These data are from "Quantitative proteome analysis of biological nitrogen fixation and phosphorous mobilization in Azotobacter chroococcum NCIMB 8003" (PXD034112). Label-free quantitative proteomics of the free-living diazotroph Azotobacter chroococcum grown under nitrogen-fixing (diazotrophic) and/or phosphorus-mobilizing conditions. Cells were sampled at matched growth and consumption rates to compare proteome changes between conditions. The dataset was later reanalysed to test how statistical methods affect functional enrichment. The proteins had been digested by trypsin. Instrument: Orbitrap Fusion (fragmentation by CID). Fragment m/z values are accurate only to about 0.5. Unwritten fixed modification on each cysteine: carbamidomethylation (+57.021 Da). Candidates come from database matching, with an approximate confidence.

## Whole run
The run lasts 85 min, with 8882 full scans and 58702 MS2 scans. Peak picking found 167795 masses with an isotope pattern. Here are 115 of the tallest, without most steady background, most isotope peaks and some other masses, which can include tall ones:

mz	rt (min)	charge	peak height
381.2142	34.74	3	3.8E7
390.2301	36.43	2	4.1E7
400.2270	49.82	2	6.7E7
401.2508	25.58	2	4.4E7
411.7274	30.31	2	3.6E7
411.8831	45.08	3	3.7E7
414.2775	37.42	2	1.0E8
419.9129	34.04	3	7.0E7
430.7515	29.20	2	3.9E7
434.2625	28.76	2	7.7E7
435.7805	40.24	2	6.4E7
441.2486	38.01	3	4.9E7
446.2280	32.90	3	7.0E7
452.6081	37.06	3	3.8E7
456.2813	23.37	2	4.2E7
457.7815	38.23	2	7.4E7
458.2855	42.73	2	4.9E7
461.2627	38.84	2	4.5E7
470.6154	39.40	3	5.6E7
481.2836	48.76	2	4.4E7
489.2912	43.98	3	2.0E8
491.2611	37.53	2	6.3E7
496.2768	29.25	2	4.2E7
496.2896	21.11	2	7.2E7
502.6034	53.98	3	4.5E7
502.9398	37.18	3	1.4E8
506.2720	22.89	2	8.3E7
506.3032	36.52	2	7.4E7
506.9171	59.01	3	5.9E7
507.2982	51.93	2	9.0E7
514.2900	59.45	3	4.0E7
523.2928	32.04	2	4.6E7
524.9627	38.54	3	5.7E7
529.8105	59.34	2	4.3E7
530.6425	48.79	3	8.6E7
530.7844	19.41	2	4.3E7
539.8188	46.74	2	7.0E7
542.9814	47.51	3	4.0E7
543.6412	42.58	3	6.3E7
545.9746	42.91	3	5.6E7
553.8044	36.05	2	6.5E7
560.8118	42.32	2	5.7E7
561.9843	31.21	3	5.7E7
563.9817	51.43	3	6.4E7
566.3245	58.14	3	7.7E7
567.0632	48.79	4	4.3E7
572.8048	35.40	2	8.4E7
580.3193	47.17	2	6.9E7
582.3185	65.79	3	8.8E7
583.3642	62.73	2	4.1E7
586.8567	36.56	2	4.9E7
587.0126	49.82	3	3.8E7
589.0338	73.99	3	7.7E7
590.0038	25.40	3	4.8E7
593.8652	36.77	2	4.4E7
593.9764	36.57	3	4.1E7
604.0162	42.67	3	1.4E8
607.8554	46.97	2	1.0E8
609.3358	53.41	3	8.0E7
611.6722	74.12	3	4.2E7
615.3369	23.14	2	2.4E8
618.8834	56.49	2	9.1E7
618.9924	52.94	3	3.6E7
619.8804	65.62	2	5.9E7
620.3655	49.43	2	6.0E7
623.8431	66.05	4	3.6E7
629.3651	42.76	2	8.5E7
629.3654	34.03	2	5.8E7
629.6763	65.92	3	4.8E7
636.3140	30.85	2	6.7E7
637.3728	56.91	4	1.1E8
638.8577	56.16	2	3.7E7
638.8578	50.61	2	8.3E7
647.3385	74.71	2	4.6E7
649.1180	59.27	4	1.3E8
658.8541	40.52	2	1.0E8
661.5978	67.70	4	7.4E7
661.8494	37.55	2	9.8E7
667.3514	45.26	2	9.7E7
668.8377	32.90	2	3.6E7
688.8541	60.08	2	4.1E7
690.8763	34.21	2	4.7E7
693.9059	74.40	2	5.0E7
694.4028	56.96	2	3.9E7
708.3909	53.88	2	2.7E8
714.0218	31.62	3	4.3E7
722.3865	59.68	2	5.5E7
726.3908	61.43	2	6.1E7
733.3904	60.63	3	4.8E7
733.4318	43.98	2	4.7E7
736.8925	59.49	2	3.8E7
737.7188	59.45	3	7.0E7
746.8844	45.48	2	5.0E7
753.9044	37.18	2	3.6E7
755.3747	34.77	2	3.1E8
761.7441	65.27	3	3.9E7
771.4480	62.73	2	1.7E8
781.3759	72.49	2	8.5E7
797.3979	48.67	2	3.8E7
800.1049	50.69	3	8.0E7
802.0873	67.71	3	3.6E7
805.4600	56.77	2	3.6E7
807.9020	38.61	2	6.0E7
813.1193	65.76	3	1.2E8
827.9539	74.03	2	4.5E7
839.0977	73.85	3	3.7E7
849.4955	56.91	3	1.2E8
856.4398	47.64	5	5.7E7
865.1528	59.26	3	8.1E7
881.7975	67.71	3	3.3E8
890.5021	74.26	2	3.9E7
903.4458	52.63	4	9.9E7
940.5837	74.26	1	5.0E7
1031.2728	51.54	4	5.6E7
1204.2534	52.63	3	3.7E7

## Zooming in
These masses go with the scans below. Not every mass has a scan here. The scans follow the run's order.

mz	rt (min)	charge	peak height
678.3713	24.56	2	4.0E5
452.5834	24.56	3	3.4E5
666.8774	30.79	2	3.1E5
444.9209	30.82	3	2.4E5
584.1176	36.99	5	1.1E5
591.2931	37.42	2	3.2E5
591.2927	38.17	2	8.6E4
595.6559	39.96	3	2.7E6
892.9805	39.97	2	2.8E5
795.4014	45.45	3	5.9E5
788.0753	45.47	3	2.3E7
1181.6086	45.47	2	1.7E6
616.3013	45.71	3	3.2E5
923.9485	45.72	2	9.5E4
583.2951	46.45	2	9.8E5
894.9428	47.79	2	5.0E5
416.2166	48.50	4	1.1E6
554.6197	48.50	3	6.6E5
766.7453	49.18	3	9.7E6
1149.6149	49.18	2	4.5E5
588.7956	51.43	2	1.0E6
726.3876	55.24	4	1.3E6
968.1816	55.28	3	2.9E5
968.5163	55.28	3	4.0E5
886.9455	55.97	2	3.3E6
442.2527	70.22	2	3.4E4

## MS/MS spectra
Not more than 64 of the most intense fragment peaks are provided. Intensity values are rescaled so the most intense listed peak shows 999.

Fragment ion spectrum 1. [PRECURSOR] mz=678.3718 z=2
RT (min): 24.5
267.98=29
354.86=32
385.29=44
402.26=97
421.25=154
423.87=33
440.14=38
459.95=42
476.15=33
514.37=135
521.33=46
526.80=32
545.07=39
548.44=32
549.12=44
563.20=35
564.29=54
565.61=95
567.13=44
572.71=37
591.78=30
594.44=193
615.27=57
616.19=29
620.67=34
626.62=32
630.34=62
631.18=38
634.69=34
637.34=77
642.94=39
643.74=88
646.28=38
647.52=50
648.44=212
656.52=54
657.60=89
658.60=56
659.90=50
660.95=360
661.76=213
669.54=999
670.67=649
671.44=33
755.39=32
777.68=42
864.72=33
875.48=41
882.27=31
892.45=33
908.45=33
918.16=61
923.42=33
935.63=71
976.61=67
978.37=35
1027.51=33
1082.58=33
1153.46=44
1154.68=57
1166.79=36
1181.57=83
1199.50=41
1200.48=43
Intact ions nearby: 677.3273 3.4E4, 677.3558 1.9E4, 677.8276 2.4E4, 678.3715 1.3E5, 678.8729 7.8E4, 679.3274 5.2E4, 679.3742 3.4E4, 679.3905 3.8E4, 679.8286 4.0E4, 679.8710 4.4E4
Peptide: APGHTVRSEFVR
Conf.: secure
Identified fragments: 421.25 -> y3, 563.20 -> b6, 565.61 -> y9^2, 594.44 -> y10^2, 637.34 -> y5, 669.54 -> prec-H2O^2, 875.48 -> y7-NH3, 892.45 -> y7, 935.63 -> b9, 976.61 -> y8-NH3, 1082.58 -> b10, 1181.57 -> b11

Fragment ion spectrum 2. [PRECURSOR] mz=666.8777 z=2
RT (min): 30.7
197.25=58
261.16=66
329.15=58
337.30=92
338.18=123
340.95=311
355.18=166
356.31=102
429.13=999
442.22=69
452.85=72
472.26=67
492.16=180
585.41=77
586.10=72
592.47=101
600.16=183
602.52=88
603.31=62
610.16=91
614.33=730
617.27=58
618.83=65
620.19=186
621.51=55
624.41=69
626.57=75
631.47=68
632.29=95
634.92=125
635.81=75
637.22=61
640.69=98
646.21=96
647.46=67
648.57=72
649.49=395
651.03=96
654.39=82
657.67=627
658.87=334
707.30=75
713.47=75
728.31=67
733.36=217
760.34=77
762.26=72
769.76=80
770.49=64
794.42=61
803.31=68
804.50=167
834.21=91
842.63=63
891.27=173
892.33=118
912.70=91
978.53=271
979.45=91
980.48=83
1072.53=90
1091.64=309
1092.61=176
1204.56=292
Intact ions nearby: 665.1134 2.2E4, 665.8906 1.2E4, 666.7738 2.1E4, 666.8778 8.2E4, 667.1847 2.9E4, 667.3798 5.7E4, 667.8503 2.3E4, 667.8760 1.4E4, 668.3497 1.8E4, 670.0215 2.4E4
Peptide: KLLSSAIQACNK
Conf.: secure
Identified fragments: 261.16 -> y2, 337.30 -> b3-H2O, 338.18 -> b3-NH3, 355.18 -> b3, 442.22 -> b4, 492.16 -> y4, 600.16 -> b6, 620.19 -> y5, 657.67 -> prec-H2O^2, 713.47 -> b7, 733.36 -> y6, 804.50 -> y7, 891.27 -> y8, 892.33 -> y8 iso1, 912.70 -> b9, 978.53 -> y9, 979.45 -> y9 iso1, 1072.53 -> b10, 1091.64 -> y10, 1092.61 -> y10 iso1, 1204.56 -> y11

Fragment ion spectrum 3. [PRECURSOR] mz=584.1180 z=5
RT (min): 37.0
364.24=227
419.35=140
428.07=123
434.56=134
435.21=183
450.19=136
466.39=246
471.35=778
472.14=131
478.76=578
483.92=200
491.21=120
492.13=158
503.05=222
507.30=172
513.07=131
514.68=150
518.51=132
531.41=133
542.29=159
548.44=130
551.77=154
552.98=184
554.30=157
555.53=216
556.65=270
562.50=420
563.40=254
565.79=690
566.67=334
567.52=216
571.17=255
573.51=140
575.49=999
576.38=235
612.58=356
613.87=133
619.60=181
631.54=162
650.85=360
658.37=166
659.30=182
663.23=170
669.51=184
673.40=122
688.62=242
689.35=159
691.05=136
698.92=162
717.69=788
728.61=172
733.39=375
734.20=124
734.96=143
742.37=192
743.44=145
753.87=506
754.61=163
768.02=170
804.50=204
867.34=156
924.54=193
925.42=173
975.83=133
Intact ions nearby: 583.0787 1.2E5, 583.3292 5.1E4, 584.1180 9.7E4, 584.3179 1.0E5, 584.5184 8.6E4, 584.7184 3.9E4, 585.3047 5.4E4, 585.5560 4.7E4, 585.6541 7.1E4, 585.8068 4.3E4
Peptide: unknown

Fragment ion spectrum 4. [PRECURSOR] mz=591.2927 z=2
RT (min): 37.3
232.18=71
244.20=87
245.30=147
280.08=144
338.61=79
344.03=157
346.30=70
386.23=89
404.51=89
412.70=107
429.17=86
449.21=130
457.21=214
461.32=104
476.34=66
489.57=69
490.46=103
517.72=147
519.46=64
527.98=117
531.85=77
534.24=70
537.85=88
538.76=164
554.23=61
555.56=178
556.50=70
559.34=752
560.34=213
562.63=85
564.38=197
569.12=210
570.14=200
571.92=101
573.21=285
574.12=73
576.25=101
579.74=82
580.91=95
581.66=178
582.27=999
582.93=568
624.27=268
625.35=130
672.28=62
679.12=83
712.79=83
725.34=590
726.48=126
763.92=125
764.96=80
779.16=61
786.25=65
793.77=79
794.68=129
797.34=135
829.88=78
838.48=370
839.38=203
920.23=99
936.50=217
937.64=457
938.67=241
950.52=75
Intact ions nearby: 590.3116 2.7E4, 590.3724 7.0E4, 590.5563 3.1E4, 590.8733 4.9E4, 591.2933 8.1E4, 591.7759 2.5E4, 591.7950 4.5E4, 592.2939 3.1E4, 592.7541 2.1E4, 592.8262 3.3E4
Peptide: M(+15.99)PVLTYNDGR
Conf.: secure
Identified fragments: 232.18 -> y2, 245.30 -> b2, 344.03 -> b3, 429.17 -> a4, 457.21 -> b4, 461.32 -> y4, 582.27 -> prec-H2O^2, 624.27 -> y5, 625.35 -> y5 iso1, 725.34 -> y6, 726.48 -> y6 iso1, 838.48 -> y7, 839.38 -> y7 iso1, 937.64 -> y8, 938.67 -> y8 iso1, 950.52 -> b8

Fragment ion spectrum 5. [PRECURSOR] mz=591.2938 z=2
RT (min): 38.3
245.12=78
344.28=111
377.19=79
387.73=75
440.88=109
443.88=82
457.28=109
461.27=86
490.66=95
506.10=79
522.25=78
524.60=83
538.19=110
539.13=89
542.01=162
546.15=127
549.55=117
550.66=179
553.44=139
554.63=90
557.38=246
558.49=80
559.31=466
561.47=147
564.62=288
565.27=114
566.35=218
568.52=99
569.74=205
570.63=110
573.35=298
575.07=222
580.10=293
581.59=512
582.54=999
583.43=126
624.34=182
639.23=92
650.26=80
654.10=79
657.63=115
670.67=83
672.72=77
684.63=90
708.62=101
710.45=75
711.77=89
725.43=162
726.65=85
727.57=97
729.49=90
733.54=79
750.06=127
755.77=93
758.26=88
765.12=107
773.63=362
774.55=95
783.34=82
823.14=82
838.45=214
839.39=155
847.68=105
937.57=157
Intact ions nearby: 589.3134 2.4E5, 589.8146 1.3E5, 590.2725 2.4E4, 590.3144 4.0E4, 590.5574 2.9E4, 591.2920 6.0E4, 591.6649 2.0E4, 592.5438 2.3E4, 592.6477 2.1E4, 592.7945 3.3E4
Same precursor as scan 4. The peaks in common include scan 4's b2, b3, b4, y4, y5, y6, y7 and y8.
Peptide: M(+15.99)PVLTYNDGR
Conf.: secure
Identified fragments: 245.12 -> b2, 344.28 -> b3, 457.28 -> b4, 461.27 -> y4, 582.54 -> prec-H2O^2, 624.34 -> y5, 725.43 -> y6, 838.45 -> y7, 937.57 -> y8

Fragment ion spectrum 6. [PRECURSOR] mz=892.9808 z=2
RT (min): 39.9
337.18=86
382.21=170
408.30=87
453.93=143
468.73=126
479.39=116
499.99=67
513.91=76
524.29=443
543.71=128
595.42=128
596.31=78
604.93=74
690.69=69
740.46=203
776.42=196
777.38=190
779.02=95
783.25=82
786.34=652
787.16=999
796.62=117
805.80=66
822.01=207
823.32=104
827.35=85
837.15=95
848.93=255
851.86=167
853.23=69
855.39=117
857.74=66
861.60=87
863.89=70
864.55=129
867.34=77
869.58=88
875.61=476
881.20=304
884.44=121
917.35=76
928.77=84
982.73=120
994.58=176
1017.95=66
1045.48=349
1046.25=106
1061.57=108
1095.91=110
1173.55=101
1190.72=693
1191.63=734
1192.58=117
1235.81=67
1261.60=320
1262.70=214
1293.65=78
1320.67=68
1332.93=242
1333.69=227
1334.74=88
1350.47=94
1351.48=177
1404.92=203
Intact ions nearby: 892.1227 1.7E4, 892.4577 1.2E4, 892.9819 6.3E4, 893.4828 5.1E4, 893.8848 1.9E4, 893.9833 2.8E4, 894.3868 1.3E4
Peptide: AAAPAAAAPVFAAGDRTEK
Conf.: secure
Identified fragments: 382.21 -> b5, 524.29 -> b7, 595.42 -> b8, 776.42 -> y7, 786.34 -> y16^2, 822.01 -> y17^2, 857.74 -> y18^2, 994.58 -> y9, 1173.55 -> y11-NH3, 1190.72 -> y11, 1261.60 -> y12, 1262.70 -> y12 iso1, 1332.93 -> y13

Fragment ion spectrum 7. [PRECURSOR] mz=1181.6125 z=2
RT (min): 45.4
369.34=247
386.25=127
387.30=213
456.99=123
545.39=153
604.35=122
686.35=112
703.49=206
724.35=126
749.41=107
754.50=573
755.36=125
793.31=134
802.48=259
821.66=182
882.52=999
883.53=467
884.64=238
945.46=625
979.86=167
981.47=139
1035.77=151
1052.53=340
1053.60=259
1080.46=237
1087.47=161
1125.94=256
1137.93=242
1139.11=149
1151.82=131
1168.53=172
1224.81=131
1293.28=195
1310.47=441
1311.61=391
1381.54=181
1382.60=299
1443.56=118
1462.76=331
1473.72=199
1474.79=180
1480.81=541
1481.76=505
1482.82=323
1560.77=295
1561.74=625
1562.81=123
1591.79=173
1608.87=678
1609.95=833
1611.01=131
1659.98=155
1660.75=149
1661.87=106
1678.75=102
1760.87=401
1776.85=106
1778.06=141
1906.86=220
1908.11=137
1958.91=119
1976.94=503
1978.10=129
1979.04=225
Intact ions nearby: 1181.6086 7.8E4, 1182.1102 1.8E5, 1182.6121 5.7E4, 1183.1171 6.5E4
Peptide: ASVTDKTVSYEEAVKPAEAPQAA
Conf.: secure
Identified fragments: 386.25 -> y4, 686.35 -> b7-NH3, 703.49 -> b7, 754.50 -> y8, 755.36 -> y8 iso1, 802.48 -> b8, 821.66 -> y16-H2O^2, 882.52 -> y9, 883.53 -> y9 iso1, 945.46 -> y18^2, 981.47 -> y10, 1052.53 -> b10 or y11, 1310.47 -> y13 or b12, 1381.54 -> b13, 1462.76 -> b14-H2O, 1473.72 -> y14, 1474.79 -> y14 iso1, 1480.81 -> b14, 1481.76 -> b14 iso1, 1560.77 -> y15, 1591.79 -> b15-NH3, 1608.87 -> b15, 1609.95 -> b15 iso1, 1659.98 -> y16, 1760.87 -> y17, 1776.85 -> b17, 1958.91 -> b19-H2O, 1976.94 -> b19, 1978.10 -> b19 iso1

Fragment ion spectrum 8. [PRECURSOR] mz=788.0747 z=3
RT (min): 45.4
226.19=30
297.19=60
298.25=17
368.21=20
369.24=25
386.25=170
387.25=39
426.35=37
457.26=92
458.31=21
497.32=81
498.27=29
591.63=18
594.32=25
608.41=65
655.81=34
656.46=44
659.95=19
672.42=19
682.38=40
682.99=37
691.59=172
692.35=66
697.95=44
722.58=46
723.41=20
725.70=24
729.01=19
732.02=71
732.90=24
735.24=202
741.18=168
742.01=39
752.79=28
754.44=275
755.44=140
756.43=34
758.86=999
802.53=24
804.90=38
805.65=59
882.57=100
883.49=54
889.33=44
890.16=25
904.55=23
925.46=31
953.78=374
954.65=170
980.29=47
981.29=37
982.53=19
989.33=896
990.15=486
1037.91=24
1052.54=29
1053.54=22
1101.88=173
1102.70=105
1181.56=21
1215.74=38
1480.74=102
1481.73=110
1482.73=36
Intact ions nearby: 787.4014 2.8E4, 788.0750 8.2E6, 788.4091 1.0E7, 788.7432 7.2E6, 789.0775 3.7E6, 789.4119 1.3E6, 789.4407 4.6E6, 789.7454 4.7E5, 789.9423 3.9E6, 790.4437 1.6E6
The same neutral mass as scan 7, at another charge and at about the same time. Shared peaks include that scan's b8, b14, y4, y8 and y9.
Peptide: ASVTDKTVSYEEAVKPAEAPQAA
Conf.: secure
Identified fragments: 368.21 -> y4-H2O, 369.24 -> y4-NH3, 386.25 -> y4, 387.25 -> y4 iso1, 457.26 -> y5, 458.31 -> y5 iso1, 682.38 -> b13-H2O^2, 691.59 -> b13^2, 732.02 -> b14-H2O^2, 741.18 -> b14^2, 754.44 -> y8, 755.44 -> y8 iso1, 802.53 -> b8, 804.90 -> b15^2, 882.57 -> y9, 883.49 -> y9 iso1, 953.78 -> b18^2, 989.33 -> b19^2, 1101.88 -> b21^2, 1480.74 -> b14, 1481.73 -> b14 iso1

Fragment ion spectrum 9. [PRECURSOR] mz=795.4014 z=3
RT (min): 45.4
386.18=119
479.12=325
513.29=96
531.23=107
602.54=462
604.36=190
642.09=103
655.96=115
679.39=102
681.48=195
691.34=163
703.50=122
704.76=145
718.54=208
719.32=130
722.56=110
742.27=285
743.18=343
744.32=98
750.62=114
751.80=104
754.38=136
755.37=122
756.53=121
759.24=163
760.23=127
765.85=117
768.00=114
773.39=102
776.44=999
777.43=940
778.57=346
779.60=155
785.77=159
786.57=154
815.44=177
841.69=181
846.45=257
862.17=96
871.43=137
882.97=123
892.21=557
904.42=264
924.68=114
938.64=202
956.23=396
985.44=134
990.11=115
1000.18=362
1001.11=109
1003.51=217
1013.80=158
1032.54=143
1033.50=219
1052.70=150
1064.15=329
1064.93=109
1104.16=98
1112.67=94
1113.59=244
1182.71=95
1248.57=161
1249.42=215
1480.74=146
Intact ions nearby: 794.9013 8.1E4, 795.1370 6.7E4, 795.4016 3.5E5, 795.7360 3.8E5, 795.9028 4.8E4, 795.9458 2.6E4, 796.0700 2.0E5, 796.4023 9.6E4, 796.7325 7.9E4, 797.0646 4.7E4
Relative to scan 7, this peptide measures about 21.97 Da heavier. Recurring here: that scan's b7, b14 and y4. Moved by the same mass, divided by the ion's charge: scan 7's y8 to 776.44, y9 to 904.42, y10 to 1003.51, y18^2 to 956.23.
Peptide: ASVTDKTVSYEEAVKPAEAPQAA + a sodium ion in place of a proton (+21.982 Da) (site open)
Conf.: probable
Identified fragments: 386.18 -> y4, 602.54 -> y12^2, 655.96 -> b12^2, 679.39 -> y7, 691.34 -> b13^2, 703.50 -> b7, 742.27 -> b21^3, 743.18 -> y21^3, 776.44 -> y8, 841.69 -> y16^2, 871.43 -> b9-H2O, 892.21 -> y17^2, 904.42 -> y9, 956.23 -> y18^2, 1000.18 -> b19^2, 1003.51 -> y10, 1013.80 -> y19^2, 1052.70 -> b10, 1064.15 -> y20^2, 1112.67 -> b21^2, 1113.59 -> y21^2, 1480.74 -> b14

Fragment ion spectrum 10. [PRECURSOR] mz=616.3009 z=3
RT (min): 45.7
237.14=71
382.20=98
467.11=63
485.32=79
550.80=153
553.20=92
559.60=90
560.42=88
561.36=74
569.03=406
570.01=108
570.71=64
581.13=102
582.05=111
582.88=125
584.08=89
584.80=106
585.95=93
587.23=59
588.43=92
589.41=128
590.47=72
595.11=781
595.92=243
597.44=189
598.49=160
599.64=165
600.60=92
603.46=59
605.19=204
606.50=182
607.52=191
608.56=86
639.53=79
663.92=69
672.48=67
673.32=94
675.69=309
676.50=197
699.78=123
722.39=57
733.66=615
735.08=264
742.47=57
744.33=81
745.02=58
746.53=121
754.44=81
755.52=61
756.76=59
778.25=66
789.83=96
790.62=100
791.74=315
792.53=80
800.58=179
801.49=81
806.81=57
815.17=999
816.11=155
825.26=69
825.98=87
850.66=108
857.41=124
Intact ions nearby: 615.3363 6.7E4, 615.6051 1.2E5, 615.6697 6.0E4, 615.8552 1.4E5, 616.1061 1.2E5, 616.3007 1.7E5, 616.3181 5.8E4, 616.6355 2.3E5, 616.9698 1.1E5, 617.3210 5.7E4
Peptide: M(+15.99)AYDTLPYSESEIRR
Conf.: probable
Identified fragments: 382.20 -> b3, 569.03 -> y9^2, 675.69 -> y11^2, 733.66 -> y12^2, 815.17 -> y13^2, 850.66 -> y14^2

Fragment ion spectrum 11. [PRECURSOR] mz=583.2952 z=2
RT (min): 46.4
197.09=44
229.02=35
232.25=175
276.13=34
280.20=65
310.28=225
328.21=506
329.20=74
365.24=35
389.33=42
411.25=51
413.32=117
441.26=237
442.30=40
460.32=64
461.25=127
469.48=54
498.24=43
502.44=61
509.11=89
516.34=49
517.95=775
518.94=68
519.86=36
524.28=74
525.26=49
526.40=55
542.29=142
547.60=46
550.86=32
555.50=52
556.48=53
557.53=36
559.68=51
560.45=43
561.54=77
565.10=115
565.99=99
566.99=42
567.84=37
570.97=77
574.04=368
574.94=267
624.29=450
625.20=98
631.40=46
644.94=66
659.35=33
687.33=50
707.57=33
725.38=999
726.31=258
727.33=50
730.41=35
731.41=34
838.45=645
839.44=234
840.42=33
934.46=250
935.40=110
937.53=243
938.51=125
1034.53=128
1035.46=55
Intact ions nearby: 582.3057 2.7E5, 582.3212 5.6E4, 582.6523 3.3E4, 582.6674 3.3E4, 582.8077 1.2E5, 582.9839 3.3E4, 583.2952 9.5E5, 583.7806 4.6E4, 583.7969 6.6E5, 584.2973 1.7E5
Compared with scan 4, the neutral mass is about 15.99 Da lighter. The peaks in common include that scan's y2, y4, y5, y6, y7 and y8. Moved by the same mass: that scan's b2 to 229.02, b3 to 328.21, b4 to 441.26, b8 to 934.46.
Peptide: MPVLTYNDGR
Conf.: secure
Identified fragments: 229.02 -> b2, 232.25 -> y2, 310.28 -> b3-H2O, 328.21 -> b3, 413.32 -> a4, 441.26 -> b4, 442.30 -> b4 iso1, 461.25 -> y4, 517.95 -> y9^2, 524.28 -> b5-H2O, 542.29 -> b5, 574.04 -> prec-H2O^2, 624.29 -> y5, 625.20 -> y5 iso1, 687.33 -> b6-H2O, 725.38 -> y6, 726.31 -> y6 iso1, 838.45 -> y7, 839.44 -> y7 iso1, 934.46 -> b8, 935.40 -> b8 iso1, 937.53 -> y8, 938.51 -> y8 iso1, 1034.53 -> y9, 1035.46 -> y9 iso1

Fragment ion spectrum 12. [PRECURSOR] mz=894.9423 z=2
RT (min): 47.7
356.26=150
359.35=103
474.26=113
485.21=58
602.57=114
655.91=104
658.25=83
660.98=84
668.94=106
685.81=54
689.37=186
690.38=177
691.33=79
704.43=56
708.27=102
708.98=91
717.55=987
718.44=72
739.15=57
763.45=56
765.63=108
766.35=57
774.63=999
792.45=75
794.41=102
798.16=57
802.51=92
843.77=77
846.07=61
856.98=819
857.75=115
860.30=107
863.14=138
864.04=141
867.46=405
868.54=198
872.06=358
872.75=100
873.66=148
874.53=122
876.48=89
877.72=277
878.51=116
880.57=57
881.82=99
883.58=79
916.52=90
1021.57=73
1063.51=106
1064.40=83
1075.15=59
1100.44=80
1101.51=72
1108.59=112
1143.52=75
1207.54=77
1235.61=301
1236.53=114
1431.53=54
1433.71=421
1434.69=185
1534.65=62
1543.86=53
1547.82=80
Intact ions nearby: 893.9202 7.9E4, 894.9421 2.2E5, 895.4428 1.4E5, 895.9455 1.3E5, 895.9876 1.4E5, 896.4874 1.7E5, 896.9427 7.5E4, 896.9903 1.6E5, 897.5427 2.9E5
Peptide: LQNPTGDM(+15.99)NLSQDLAR
Conf.: secure
Identified fragments: 356.26 -> b3, 359.35 -> y3, 474.26 -> y4, 668.94 -> y12^2, 689.37 -> y6, 708.27 -> b7-H2O or y13-H2O^2, 717.55 -> y13^2, 765.63 -> y14-H2O^2, 774.63 -> y14^2, 802.51 -> y7, 916.52 -> y8, 1063.51 -> y9, 1064.40 -> y9 iso1, 1100.44 -> b10, 1235.61 -> y11, 1236.53 -> y11 iso1, 1433.71 -> y13, 1434.69 -> y13 iso1, 1543.86 -> b14, 1547.82 -> y14

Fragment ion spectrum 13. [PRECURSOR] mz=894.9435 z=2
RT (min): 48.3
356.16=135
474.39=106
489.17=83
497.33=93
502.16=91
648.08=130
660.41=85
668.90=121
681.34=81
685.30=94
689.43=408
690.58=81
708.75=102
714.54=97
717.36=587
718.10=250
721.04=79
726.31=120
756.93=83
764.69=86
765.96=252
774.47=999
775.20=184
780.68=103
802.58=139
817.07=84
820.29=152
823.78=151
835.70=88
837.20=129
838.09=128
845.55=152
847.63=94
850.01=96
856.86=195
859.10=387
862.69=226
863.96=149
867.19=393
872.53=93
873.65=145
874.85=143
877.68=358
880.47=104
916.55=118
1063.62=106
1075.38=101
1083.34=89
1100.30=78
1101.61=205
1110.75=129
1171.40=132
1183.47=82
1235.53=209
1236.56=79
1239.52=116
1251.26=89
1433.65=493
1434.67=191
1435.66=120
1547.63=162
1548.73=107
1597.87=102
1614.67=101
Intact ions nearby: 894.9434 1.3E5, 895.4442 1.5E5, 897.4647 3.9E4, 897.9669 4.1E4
The same precursor as scan 12. Recurring here: that scan's y8, y9, y11, y12^2, y13, y13^2, y14 and y14^2.
Peptide: LQNPTGDM(+15.99)NLSQDLAR
Conf.: secure
Identified fragments: 356.16 -> b3, 474.39 -> y4, 668.90 -> y12^2, 689.43 -> y6, 690.58 -> y6 iso1, 717.36 -> y13^2, 726.31 -> b7, 774.47 -> y14^2, 802.58 -> y7, 916.55 -> y8, 1063.62 -> y9, 1100.30 -> b10, 1235.53 -> y11, 1236.56 -> y11 iso1, 1433.65 -> y13, 1434.67 -> y13 iso1, 1547.63 -> y14, 1548.73 -> y14 iso1, 1614.67 -> b15

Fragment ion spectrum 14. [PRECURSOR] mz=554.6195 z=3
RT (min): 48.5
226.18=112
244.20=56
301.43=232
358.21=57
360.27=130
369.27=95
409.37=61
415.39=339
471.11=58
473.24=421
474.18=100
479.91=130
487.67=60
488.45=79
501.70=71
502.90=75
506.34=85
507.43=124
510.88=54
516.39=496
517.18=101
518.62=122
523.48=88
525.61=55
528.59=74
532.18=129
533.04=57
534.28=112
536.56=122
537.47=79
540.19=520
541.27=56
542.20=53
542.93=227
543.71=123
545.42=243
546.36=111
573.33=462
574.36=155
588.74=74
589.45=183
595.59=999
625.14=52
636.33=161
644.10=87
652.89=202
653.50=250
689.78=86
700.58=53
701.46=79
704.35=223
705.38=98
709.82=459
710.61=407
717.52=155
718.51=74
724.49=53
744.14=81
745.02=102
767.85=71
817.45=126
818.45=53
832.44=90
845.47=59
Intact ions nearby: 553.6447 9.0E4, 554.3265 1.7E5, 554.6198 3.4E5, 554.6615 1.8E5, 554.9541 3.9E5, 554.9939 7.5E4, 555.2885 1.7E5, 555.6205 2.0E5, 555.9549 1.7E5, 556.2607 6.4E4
Peptide: DKNDPFKLMGFGHR
Conf.: secure
Identified fragments: 226.18 -> b2-H2O, 244.20 -> b2, 358.21 -> b3, 369.27 -> y3, 409.37 -> y7^2, 473.24 -> b4, 474.18 -> b4 iso1, 479.91 -> b8^2, 516.39 -> y4, 545.42 -> b9^2, 573.33 -> y5, 574.36 -> y5 iso1, 595.59 -> y10^2, 652.89 -> y11^2, 704.35 -> y6, 705.38 -> y6 iso1, 709.82 -> y12^2, 817.45 -> y7, 818.45 -> y7 iso1, 845.47 -> b7

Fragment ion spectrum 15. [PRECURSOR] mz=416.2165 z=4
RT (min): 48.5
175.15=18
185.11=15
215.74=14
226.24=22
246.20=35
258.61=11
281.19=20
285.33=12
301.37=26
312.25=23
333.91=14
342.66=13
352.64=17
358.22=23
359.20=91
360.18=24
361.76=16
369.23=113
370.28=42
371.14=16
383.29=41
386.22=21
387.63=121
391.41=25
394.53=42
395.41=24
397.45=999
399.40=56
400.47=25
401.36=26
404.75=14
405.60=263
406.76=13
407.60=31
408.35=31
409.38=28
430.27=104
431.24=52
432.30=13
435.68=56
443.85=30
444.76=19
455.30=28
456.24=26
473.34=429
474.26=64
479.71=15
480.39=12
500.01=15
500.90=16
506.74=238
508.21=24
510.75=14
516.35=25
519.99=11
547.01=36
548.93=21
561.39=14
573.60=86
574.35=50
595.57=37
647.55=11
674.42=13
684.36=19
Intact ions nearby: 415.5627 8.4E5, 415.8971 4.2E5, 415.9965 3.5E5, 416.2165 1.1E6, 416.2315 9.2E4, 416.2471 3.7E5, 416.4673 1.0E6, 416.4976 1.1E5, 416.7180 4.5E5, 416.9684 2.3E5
Same neutral mass as scan 14, in a different charge state and at about the same time. Shared peaks include that scan's b3, y3, y4, y5 and y10^2.
Peptide: DKNDPFKLMGFGHR
Conf.: secure
Identified fragments: 226.24 -> b2-H2O, 312.25 -> y2, 358.22 -> b3, 359.20 -> b6^2, 369.23 -> y3, 397.45 -> y10^3, 455.30 -> b4-H2O, 473.34 -> b4 or y8^2, 516.35 -> y4, 547.01 -> y9^2, 573.60 -> y5, 595.57 -> y10^2

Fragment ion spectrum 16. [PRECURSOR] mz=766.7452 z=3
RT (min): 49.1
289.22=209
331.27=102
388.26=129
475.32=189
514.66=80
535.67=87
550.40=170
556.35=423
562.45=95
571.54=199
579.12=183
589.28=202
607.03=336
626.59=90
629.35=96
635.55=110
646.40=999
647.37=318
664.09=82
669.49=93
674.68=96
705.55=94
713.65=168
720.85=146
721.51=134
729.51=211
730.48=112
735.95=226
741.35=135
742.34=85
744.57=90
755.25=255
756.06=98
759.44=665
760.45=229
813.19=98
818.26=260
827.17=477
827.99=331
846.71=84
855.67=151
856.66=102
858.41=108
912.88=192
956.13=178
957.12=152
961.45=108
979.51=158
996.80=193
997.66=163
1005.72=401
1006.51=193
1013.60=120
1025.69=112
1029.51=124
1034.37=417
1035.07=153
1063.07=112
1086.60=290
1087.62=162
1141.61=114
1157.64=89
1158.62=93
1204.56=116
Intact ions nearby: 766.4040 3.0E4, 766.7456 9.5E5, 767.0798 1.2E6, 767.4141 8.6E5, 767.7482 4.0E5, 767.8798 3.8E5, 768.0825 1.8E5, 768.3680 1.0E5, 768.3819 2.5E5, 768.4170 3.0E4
Peptide: SRTEAAIGGGLGAAGGNVIGNSVGGR
Conf.: secure
Identified fragments: 289.22 -> y3, 388.26 -> y4, 475.32 -> y5, 562.45 -> b13-H2O^2, 571.54 -> b13^2, 589.28 -> y6, 607.03 -> b14^2, 629.35 -> y7-NH3, 635.55 -> b15^2, 646.40 -> y7, 647.37 -> y7 iso1, 664.09 -> b16^2, 720.85 -> b17^2, 729.51 -> b7, 730.48 -> b7 iso1, 759.44 -> y8, 760.45 -> y8 iso1, 827.17 -> b19^2, 855.67 -> b20^2, 858.41 -> y9, 956.13 -> b22^2, 1005.72 -> b23^2, 1013.60 -> b11, 1029.51 -> y11, 1034.37 -> b24^2, 1086.60 -> y12, 1087.62 -> y12 iso1, 1141.61 -> b13, 1157.64 -> y13

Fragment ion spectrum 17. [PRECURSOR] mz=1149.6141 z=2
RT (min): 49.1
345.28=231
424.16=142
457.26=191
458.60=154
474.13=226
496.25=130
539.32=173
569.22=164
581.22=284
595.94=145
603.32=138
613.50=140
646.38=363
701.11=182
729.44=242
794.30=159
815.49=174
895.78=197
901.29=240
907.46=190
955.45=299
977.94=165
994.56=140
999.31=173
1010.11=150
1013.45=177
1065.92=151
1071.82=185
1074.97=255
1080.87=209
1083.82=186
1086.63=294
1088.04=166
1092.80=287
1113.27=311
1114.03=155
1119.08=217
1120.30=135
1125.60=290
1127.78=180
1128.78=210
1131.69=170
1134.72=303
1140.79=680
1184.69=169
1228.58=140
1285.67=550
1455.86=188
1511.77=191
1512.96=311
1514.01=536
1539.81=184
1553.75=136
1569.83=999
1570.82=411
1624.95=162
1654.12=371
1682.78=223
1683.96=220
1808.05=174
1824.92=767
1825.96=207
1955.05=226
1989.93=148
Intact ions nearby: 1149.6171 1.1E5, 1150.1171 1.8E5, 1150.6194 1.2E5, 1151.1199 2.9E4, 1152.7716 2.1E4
Same neutral mass as scan 16, at another charge and at about the same time. Recurring here: scan 16's b7, b11, y7 and y12.
Peptide: SRTEAAIGGGLGAAGGNVIGNSVGGR
Conf.: probable
Identified fragments: 345.28 -> b3, 457.26 -> b4-NH3 or y5-H2O, 474.13 -> b4, 646.38 -> y7, 729.44 -> b7, 815.49 -> a9, 955.45 -> y10-NH3, 1013.45 -> b11, 1086.63 -> y12, 1140.79 -> prec-H2O^2, 1184.69 -> a14, 1228.58 -> y14, 1285.67 -> y15, 1455.86 -> y17, 1512.96 -> y18, 1539.81 -> b18, 1569.83 -> y19, 1570.82 -> y19 iso1, 1624.95 -> a19, 1682.78 -> y20, 1683.96 -> y20 iso1, 1808.05 -> y22-NH3, 1824.92 -> y22, 1825.96 -> y22 iso1

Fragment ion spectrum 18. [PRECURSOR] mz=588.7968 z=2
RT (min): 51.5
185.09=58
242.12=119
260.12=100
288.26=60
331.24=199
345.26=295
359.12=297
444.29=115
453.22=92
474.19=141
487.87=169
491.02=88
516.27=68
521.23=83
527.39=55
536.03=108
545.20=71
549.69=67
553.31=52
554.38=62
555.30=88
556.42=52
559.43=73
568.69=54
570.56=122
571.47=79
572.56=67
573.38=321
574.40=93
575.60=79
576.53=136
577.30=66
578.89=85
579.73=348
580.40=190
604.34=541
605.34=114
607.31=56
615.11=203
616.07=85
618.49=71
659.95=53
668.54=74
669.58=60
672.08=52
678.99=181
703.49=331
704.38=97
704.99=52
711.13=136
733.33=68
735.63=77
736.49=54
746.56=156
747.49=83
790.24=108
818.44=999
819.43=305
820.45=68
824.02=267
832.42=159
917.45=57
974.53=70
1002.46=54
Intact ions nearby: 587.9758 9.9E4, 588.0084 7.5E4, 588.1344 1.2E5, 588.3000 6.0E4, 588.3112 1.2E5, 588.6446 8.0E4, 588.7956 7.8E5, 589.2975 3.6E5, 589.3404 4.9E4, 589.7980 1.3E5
Peptide: DSGVDVCVGLR
Conf.: secure
Identified fragments: 185.09 -> b2-H2O, 242.12 -> b3-H2O, 260.12 -> b3, 288.26 -> y2, 331.24 -> a4, 345.26 -> y3, 359.12 -> b4, 444.29 -> y4, 474.19 -> b5, 487.87 -> y9^2, 555.30 -> b6-H2O, 573.38 -> b6, 574.40 -> b6 iso1, 579.73 -> prec-H2O^2, 604.34 -> y5, 605.34 -> y5 iso1, 703.49 -> y6, 704.38 -> y6 iso1, 733.33 -> b7, 818.44 -> y7, 819.43 -> y7 iso1, 832.42 -> b8, 917.45 -> y8, 974.53 -> y9, 1002.46 -> b10

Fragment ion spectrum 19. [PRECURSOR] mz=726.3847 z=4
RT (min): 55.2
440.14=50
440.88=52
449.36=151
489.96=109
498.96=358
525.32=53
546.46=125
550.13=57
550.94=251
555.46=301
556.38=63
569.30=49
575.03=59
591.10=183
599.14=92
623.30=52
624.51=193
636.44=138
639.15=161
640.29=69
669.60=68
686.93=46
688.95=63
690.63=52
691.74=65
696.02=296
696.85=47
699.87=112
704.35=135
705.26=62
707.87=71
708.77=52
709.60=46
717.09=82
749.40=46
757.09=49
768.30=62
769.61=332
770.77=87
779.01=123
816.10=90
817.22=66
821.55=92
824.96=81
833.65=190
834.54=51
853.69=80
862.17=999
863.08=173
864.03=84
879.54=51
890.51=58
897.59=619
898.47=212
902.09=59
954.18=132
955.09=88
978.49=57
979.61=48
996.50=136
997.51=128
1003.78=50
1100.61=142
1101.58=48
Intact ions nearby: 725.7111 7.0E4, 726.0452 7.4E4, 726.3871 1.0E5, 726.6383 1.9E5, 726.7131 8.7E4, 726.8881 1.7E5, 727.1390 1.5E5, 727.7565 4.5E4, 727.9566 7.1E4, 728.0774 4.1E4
Peptide: QALQQAQEVLAGQFNPDHPQSAALGKR
Conf.: secure
Identified fragments: 498.96 -> b9^2, 555.46 -> b10^2, 569.30 -> b5, 623.30 -> b6-NH3, 636.44 -> y18^3, 696.02 -> y13^2, 757.09 -> b14^2, 768.30 -> b7, 769.61 -> y14^2, 779.01 -> y22^3, 821.55 -> y23^3, 833.65 -> y15^2, 862.17 -> y16^2, 897.59 -> y17^2, 954.18 -> y18^2, 978.49 -> b9-H2O, 996.50 -> b9, 1003.78 -> y19^2

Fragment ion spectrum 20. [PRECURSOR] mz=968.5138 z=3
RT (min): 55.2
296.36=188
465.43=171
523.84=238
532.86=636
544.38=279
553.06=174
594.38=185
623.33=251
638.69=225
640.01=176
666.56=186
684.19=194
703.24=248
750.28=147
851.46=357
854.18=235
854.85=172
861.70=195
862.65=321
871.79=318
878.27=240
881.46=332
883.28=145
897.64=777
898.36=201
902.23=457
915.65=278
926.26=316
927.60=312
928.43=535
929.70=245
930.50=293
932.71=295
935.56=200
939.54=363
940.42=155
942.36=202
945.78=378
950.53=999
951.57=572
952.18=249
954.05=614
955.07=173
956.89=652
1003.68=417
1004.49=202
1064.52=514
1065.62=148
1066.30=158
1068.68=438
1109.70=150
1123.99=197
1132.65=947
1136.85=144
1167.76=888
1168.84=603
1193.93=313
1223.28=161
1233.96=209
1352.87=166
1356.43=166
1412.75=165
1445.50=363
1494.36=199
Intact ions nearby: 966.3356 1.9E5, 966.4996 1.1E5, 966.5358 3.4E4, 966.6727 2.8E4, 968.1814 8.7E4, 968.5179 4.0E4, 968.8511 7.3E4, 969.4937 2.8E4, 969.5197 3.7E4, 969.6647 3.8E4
Peptide: QALQQAQ(+0.98)EVLAGQFNPDHPQSAALGKR
Conf.: outside chance
Other contenders: QALQQAQEVLAGQFNPDHPQSAALGKR isolated at M+1 [outside chance]; QALQQAQEVLAGQFN(+0.98)PDHPQSAALGKR [outside chance]; QALQ(+0.98)QAQEVLAGQFNPDHPQSAALGKR [outside chance]
Identified fragments for the first candidate: 532.86 -> y10^2, 544.38 -> y5, 623.33 -> b6-NH3, 684.19 -> b13^2, 854.18 -> b16-H2O^2, 897.64 -> y17^2, 898.36 -> b8, 902.23 -> y25^3, 927.60 -> y9, 954.05 -> y18^2, 1003.68 -> y19^2, 1064.52 -> y10, 1065.62 -> y10 iso1, 1132.65 -> y21^2, 1223.28 -> y23-H2O^2, 1352.87 -> y25^2, 1356.43 -> b26-H2O^2

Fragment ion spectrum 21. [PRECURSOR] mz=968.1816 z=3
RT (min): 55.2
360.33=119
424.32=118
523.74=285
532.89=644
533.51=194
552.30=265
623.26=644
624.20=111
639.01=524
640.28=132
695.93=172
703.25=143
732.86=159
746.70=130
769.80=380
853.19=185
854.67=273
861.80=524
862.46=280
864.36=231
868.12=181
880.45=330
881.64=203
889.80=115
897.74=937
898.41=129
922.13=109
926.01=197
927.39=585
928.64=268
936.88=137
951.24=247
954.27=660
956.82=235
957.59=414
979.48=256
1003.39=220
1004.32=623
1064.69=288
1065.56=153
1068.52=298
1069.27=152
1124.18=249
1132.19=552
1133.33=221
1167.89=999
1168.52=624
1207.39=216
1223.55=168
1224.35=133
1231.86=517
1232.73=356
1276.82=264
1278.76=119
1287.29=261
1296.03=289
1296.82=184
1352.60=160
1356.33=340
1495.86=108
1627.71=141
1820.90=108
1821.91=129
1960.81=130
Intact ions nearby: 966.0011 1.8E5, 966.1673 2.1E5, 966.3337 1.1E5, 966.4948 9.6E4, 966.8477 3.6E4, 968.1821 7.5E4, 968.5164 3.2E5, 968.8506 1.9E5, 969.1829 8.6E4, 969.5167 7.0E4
Same neutral mass as scan 19, at another charge and at about the same time. Shared peaks include that scan's y13^2, y14^2, y16^2, y17^2 and y18^2.
Peptide: QALQQAQEVLAGQFNPDHPQSAALGKR
Conf.: secure
Identified fragments: 360.33 -> y3, 424.32 -> b4-NH3, 532.89 -> y10^2, 552.30 -> b5-NH3, 639.01 -> y12^2, 640.28 -> b6, 695.93 -> y13^2, 769.80 -> y14^2, 853.19 -> y16-H2O^2, 861.80 -> y16^2, 864.36 -> y24^3, 880.45 -> b8-NH3, 881.64 -> b8-NH3 iso1, 897.74 -> y17^2, 927.39 -> y9, 954.27 -> y18^2, 979.48 -> b9-NH3 or b18-H2O^2, 1064.69 -> y10, 1065.56 -> y10 iso1, 1068.52 -> y20^2, 1132.19 -> y21^2, 1167.89 -> y22^2, 1231.86 -> y23^2, 1276.82 -> y12, 1296.03 -> y24^2, 1352.60 -> y25^2, 1820.90 -> b17-H2O, 1821.91 -> b17-H2O iso1

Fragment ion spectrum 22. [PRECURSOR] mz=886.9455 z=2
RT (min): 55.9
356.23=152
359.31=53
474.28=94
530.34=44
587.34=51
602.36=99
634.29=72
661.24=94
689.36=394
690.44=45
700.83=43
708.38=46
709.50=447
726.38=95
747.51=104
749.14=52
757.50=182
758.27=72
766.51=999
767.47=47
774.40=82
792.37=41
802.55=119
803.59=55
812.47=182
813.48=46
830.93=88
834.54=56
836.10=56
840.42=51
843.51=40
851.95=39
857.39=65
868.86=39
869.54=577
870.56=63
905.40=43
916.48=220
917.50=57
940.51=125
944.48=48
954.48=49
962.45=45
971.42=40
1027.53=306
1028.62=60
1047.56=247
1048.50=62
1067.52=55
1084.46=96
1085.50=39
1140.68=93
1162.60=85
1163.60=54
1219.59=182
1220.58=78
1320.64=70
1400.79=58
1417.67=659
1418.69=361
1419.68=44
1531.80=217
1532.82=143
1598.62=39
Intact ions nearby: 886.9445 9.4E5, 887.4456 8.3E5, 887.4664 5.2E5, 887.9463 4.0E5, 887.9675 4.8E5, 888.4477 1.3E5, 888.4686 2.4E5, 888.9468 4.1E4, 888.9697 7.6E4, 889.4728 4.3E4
Against scan 12, the neutral mass is about 15.99 Da lighter. The peaks in common include scan 12's b3, y3, y4, y6, y7 and y8. Moved by the same mass, divided by the ion's charge: that scan's b10 to 1084.46, y9 to 1047.56, y11 to 1219.59, y12^2 to 661.24, y13 to 1417.67.
Peptide: LQNPTGDMNLSQDLAR
Conf.: secure
Identified fragments: 356.23 -> b3, 359.31 -> y3, 474.28 -> y4, 602.36 -> y5, 661.24 -> y12^2, 689.36 -> y6, 690.44 -> y6 iso1, 708.38 -> b7-H2O, 709.50 -> y13^2, 726.38 -> b7, 757.50 -> y14-H2O^2, 766.51 -> y14^2, 802.55 -> y7, 803.59 -> y7 iso1, 840.42 -> b8-NH3, 857.39 -> b8, 916.48 -> y8, 917.50 -> y8 iso1, 954.48 -> b9-NH3, 971.42 -> b9, 1047.56 -> y9, 1048.50 -> y9 iso1, 1067.52 -> b10-NH3, 1084.46 -> b10, 1085.50 -> b10 iso1, 1162.60 -> y10, 1163.60 -> y10 iso1, 1219.59 -> y11, 1220.58 -> y11 iso1, 1320.64 -> y12, 1417.67 -> y13, 1418.69 -> y13 iso1, 1531.80 -> y14, 1532.82 -> y14 iso1, 1598.62 -> b15

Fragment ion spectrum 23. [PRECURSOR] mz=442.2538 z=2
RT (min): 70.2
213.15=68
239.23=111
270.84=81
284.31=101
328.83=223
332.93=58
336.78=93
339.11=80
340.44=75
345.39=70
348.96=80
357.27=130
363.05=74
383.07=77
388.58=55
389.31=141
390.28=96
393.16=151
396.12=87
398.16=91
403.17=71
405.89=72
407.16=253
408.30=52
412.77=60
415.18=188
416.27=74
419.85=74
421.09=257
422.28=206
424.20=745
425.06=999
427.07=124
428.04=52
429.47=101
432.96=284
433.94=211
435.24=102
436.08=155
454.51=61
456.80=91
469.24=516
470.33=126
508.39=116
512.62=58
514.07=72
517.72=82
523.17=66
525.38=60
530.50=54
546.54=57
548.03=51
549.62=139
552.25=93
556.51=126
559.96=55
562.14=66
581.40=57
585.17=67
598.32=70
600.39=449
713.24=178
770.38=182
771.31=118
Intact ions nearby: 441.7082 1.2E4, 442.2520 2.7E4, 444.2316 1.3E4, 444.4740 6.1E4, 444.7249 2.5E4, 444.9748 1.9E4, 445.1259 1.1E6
Peptide: LGLMFFR
Conf.: favoured
Identified fragments: 284.31 -> b3, 357.27 -> y5^2, 415.18 -> b4, 416.27 -> b4 iso1, 469.24 -> y3, 470.33 -> y3 iso1, 562.14 -> b5, 600.39 -> y4, 713.24 -> y5, 770.38 -> y6, 771.31 -> y6 iso1

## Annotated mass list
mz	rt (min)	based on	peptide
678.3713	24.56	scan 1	APGHTVRSEFVR
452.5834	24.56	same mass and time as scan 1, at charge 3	APGHTVRSEFVR
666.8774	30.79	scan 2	KLLSSAIQACNK
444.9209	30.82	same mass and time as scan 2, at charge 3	KLLSSAIQACNK
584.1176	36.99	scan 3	no label
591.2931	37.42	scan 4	M(+15.99)PVLTYNDGR
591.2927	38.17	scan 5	M(+15.99)PVLTYNDGR
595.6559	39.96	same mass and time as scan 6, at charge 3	AAAPAAAAPVFAAGDRTEK
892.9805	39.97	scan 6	AAAPAAAAPVFAAGDRTEK
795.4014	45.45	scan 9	ASVTDKTVSYEEAVKPAEAPQAA, carrying a sodium ion in place of a proton (+21.982 Da) at an undetermined site
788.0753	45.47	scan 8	ASVTDKTVSYEEAVKPAEAPQAA
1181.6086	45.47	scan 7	ASVTDKTVSYEEAVKPAEAPQAA
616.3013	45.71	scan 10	M(+15.99)AYDTLPYSESEIRR
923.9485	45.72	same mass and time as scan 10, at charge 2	M(+15.99)AYDTLPYSESEIRR
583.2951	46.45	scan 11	MPVLTYNDGR
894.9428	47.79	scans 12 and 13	LQNPTGDM(+15.99)NLSQDLAR
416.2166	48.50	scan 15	DKNDPFKLMGFGHR
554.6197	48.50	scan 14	DKNDPFKLMGFGHR
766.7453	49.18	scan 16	SRTEAAIGGGLGAAGGNVIGNSVGGR
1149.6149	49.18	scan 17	SRTEAAIGGGLGAAGGNVIGNSVGGR
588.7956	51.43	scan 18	DSGVDVCVGLR
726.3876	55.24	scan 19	QALQQAQEVLAGQFNPDHPQSAALGKR
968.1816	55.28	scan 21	QALQQAQEVLAGQFNPDHPQSAALGKR
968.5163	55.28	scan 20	QALQQAQ(+0.98)EVLAGQFNPDHPQSAALGKR (only a guess)
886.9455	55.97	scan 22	LQNPTGDMNLSQDLAR
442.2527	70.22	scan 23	LGLMFFR (uncertain)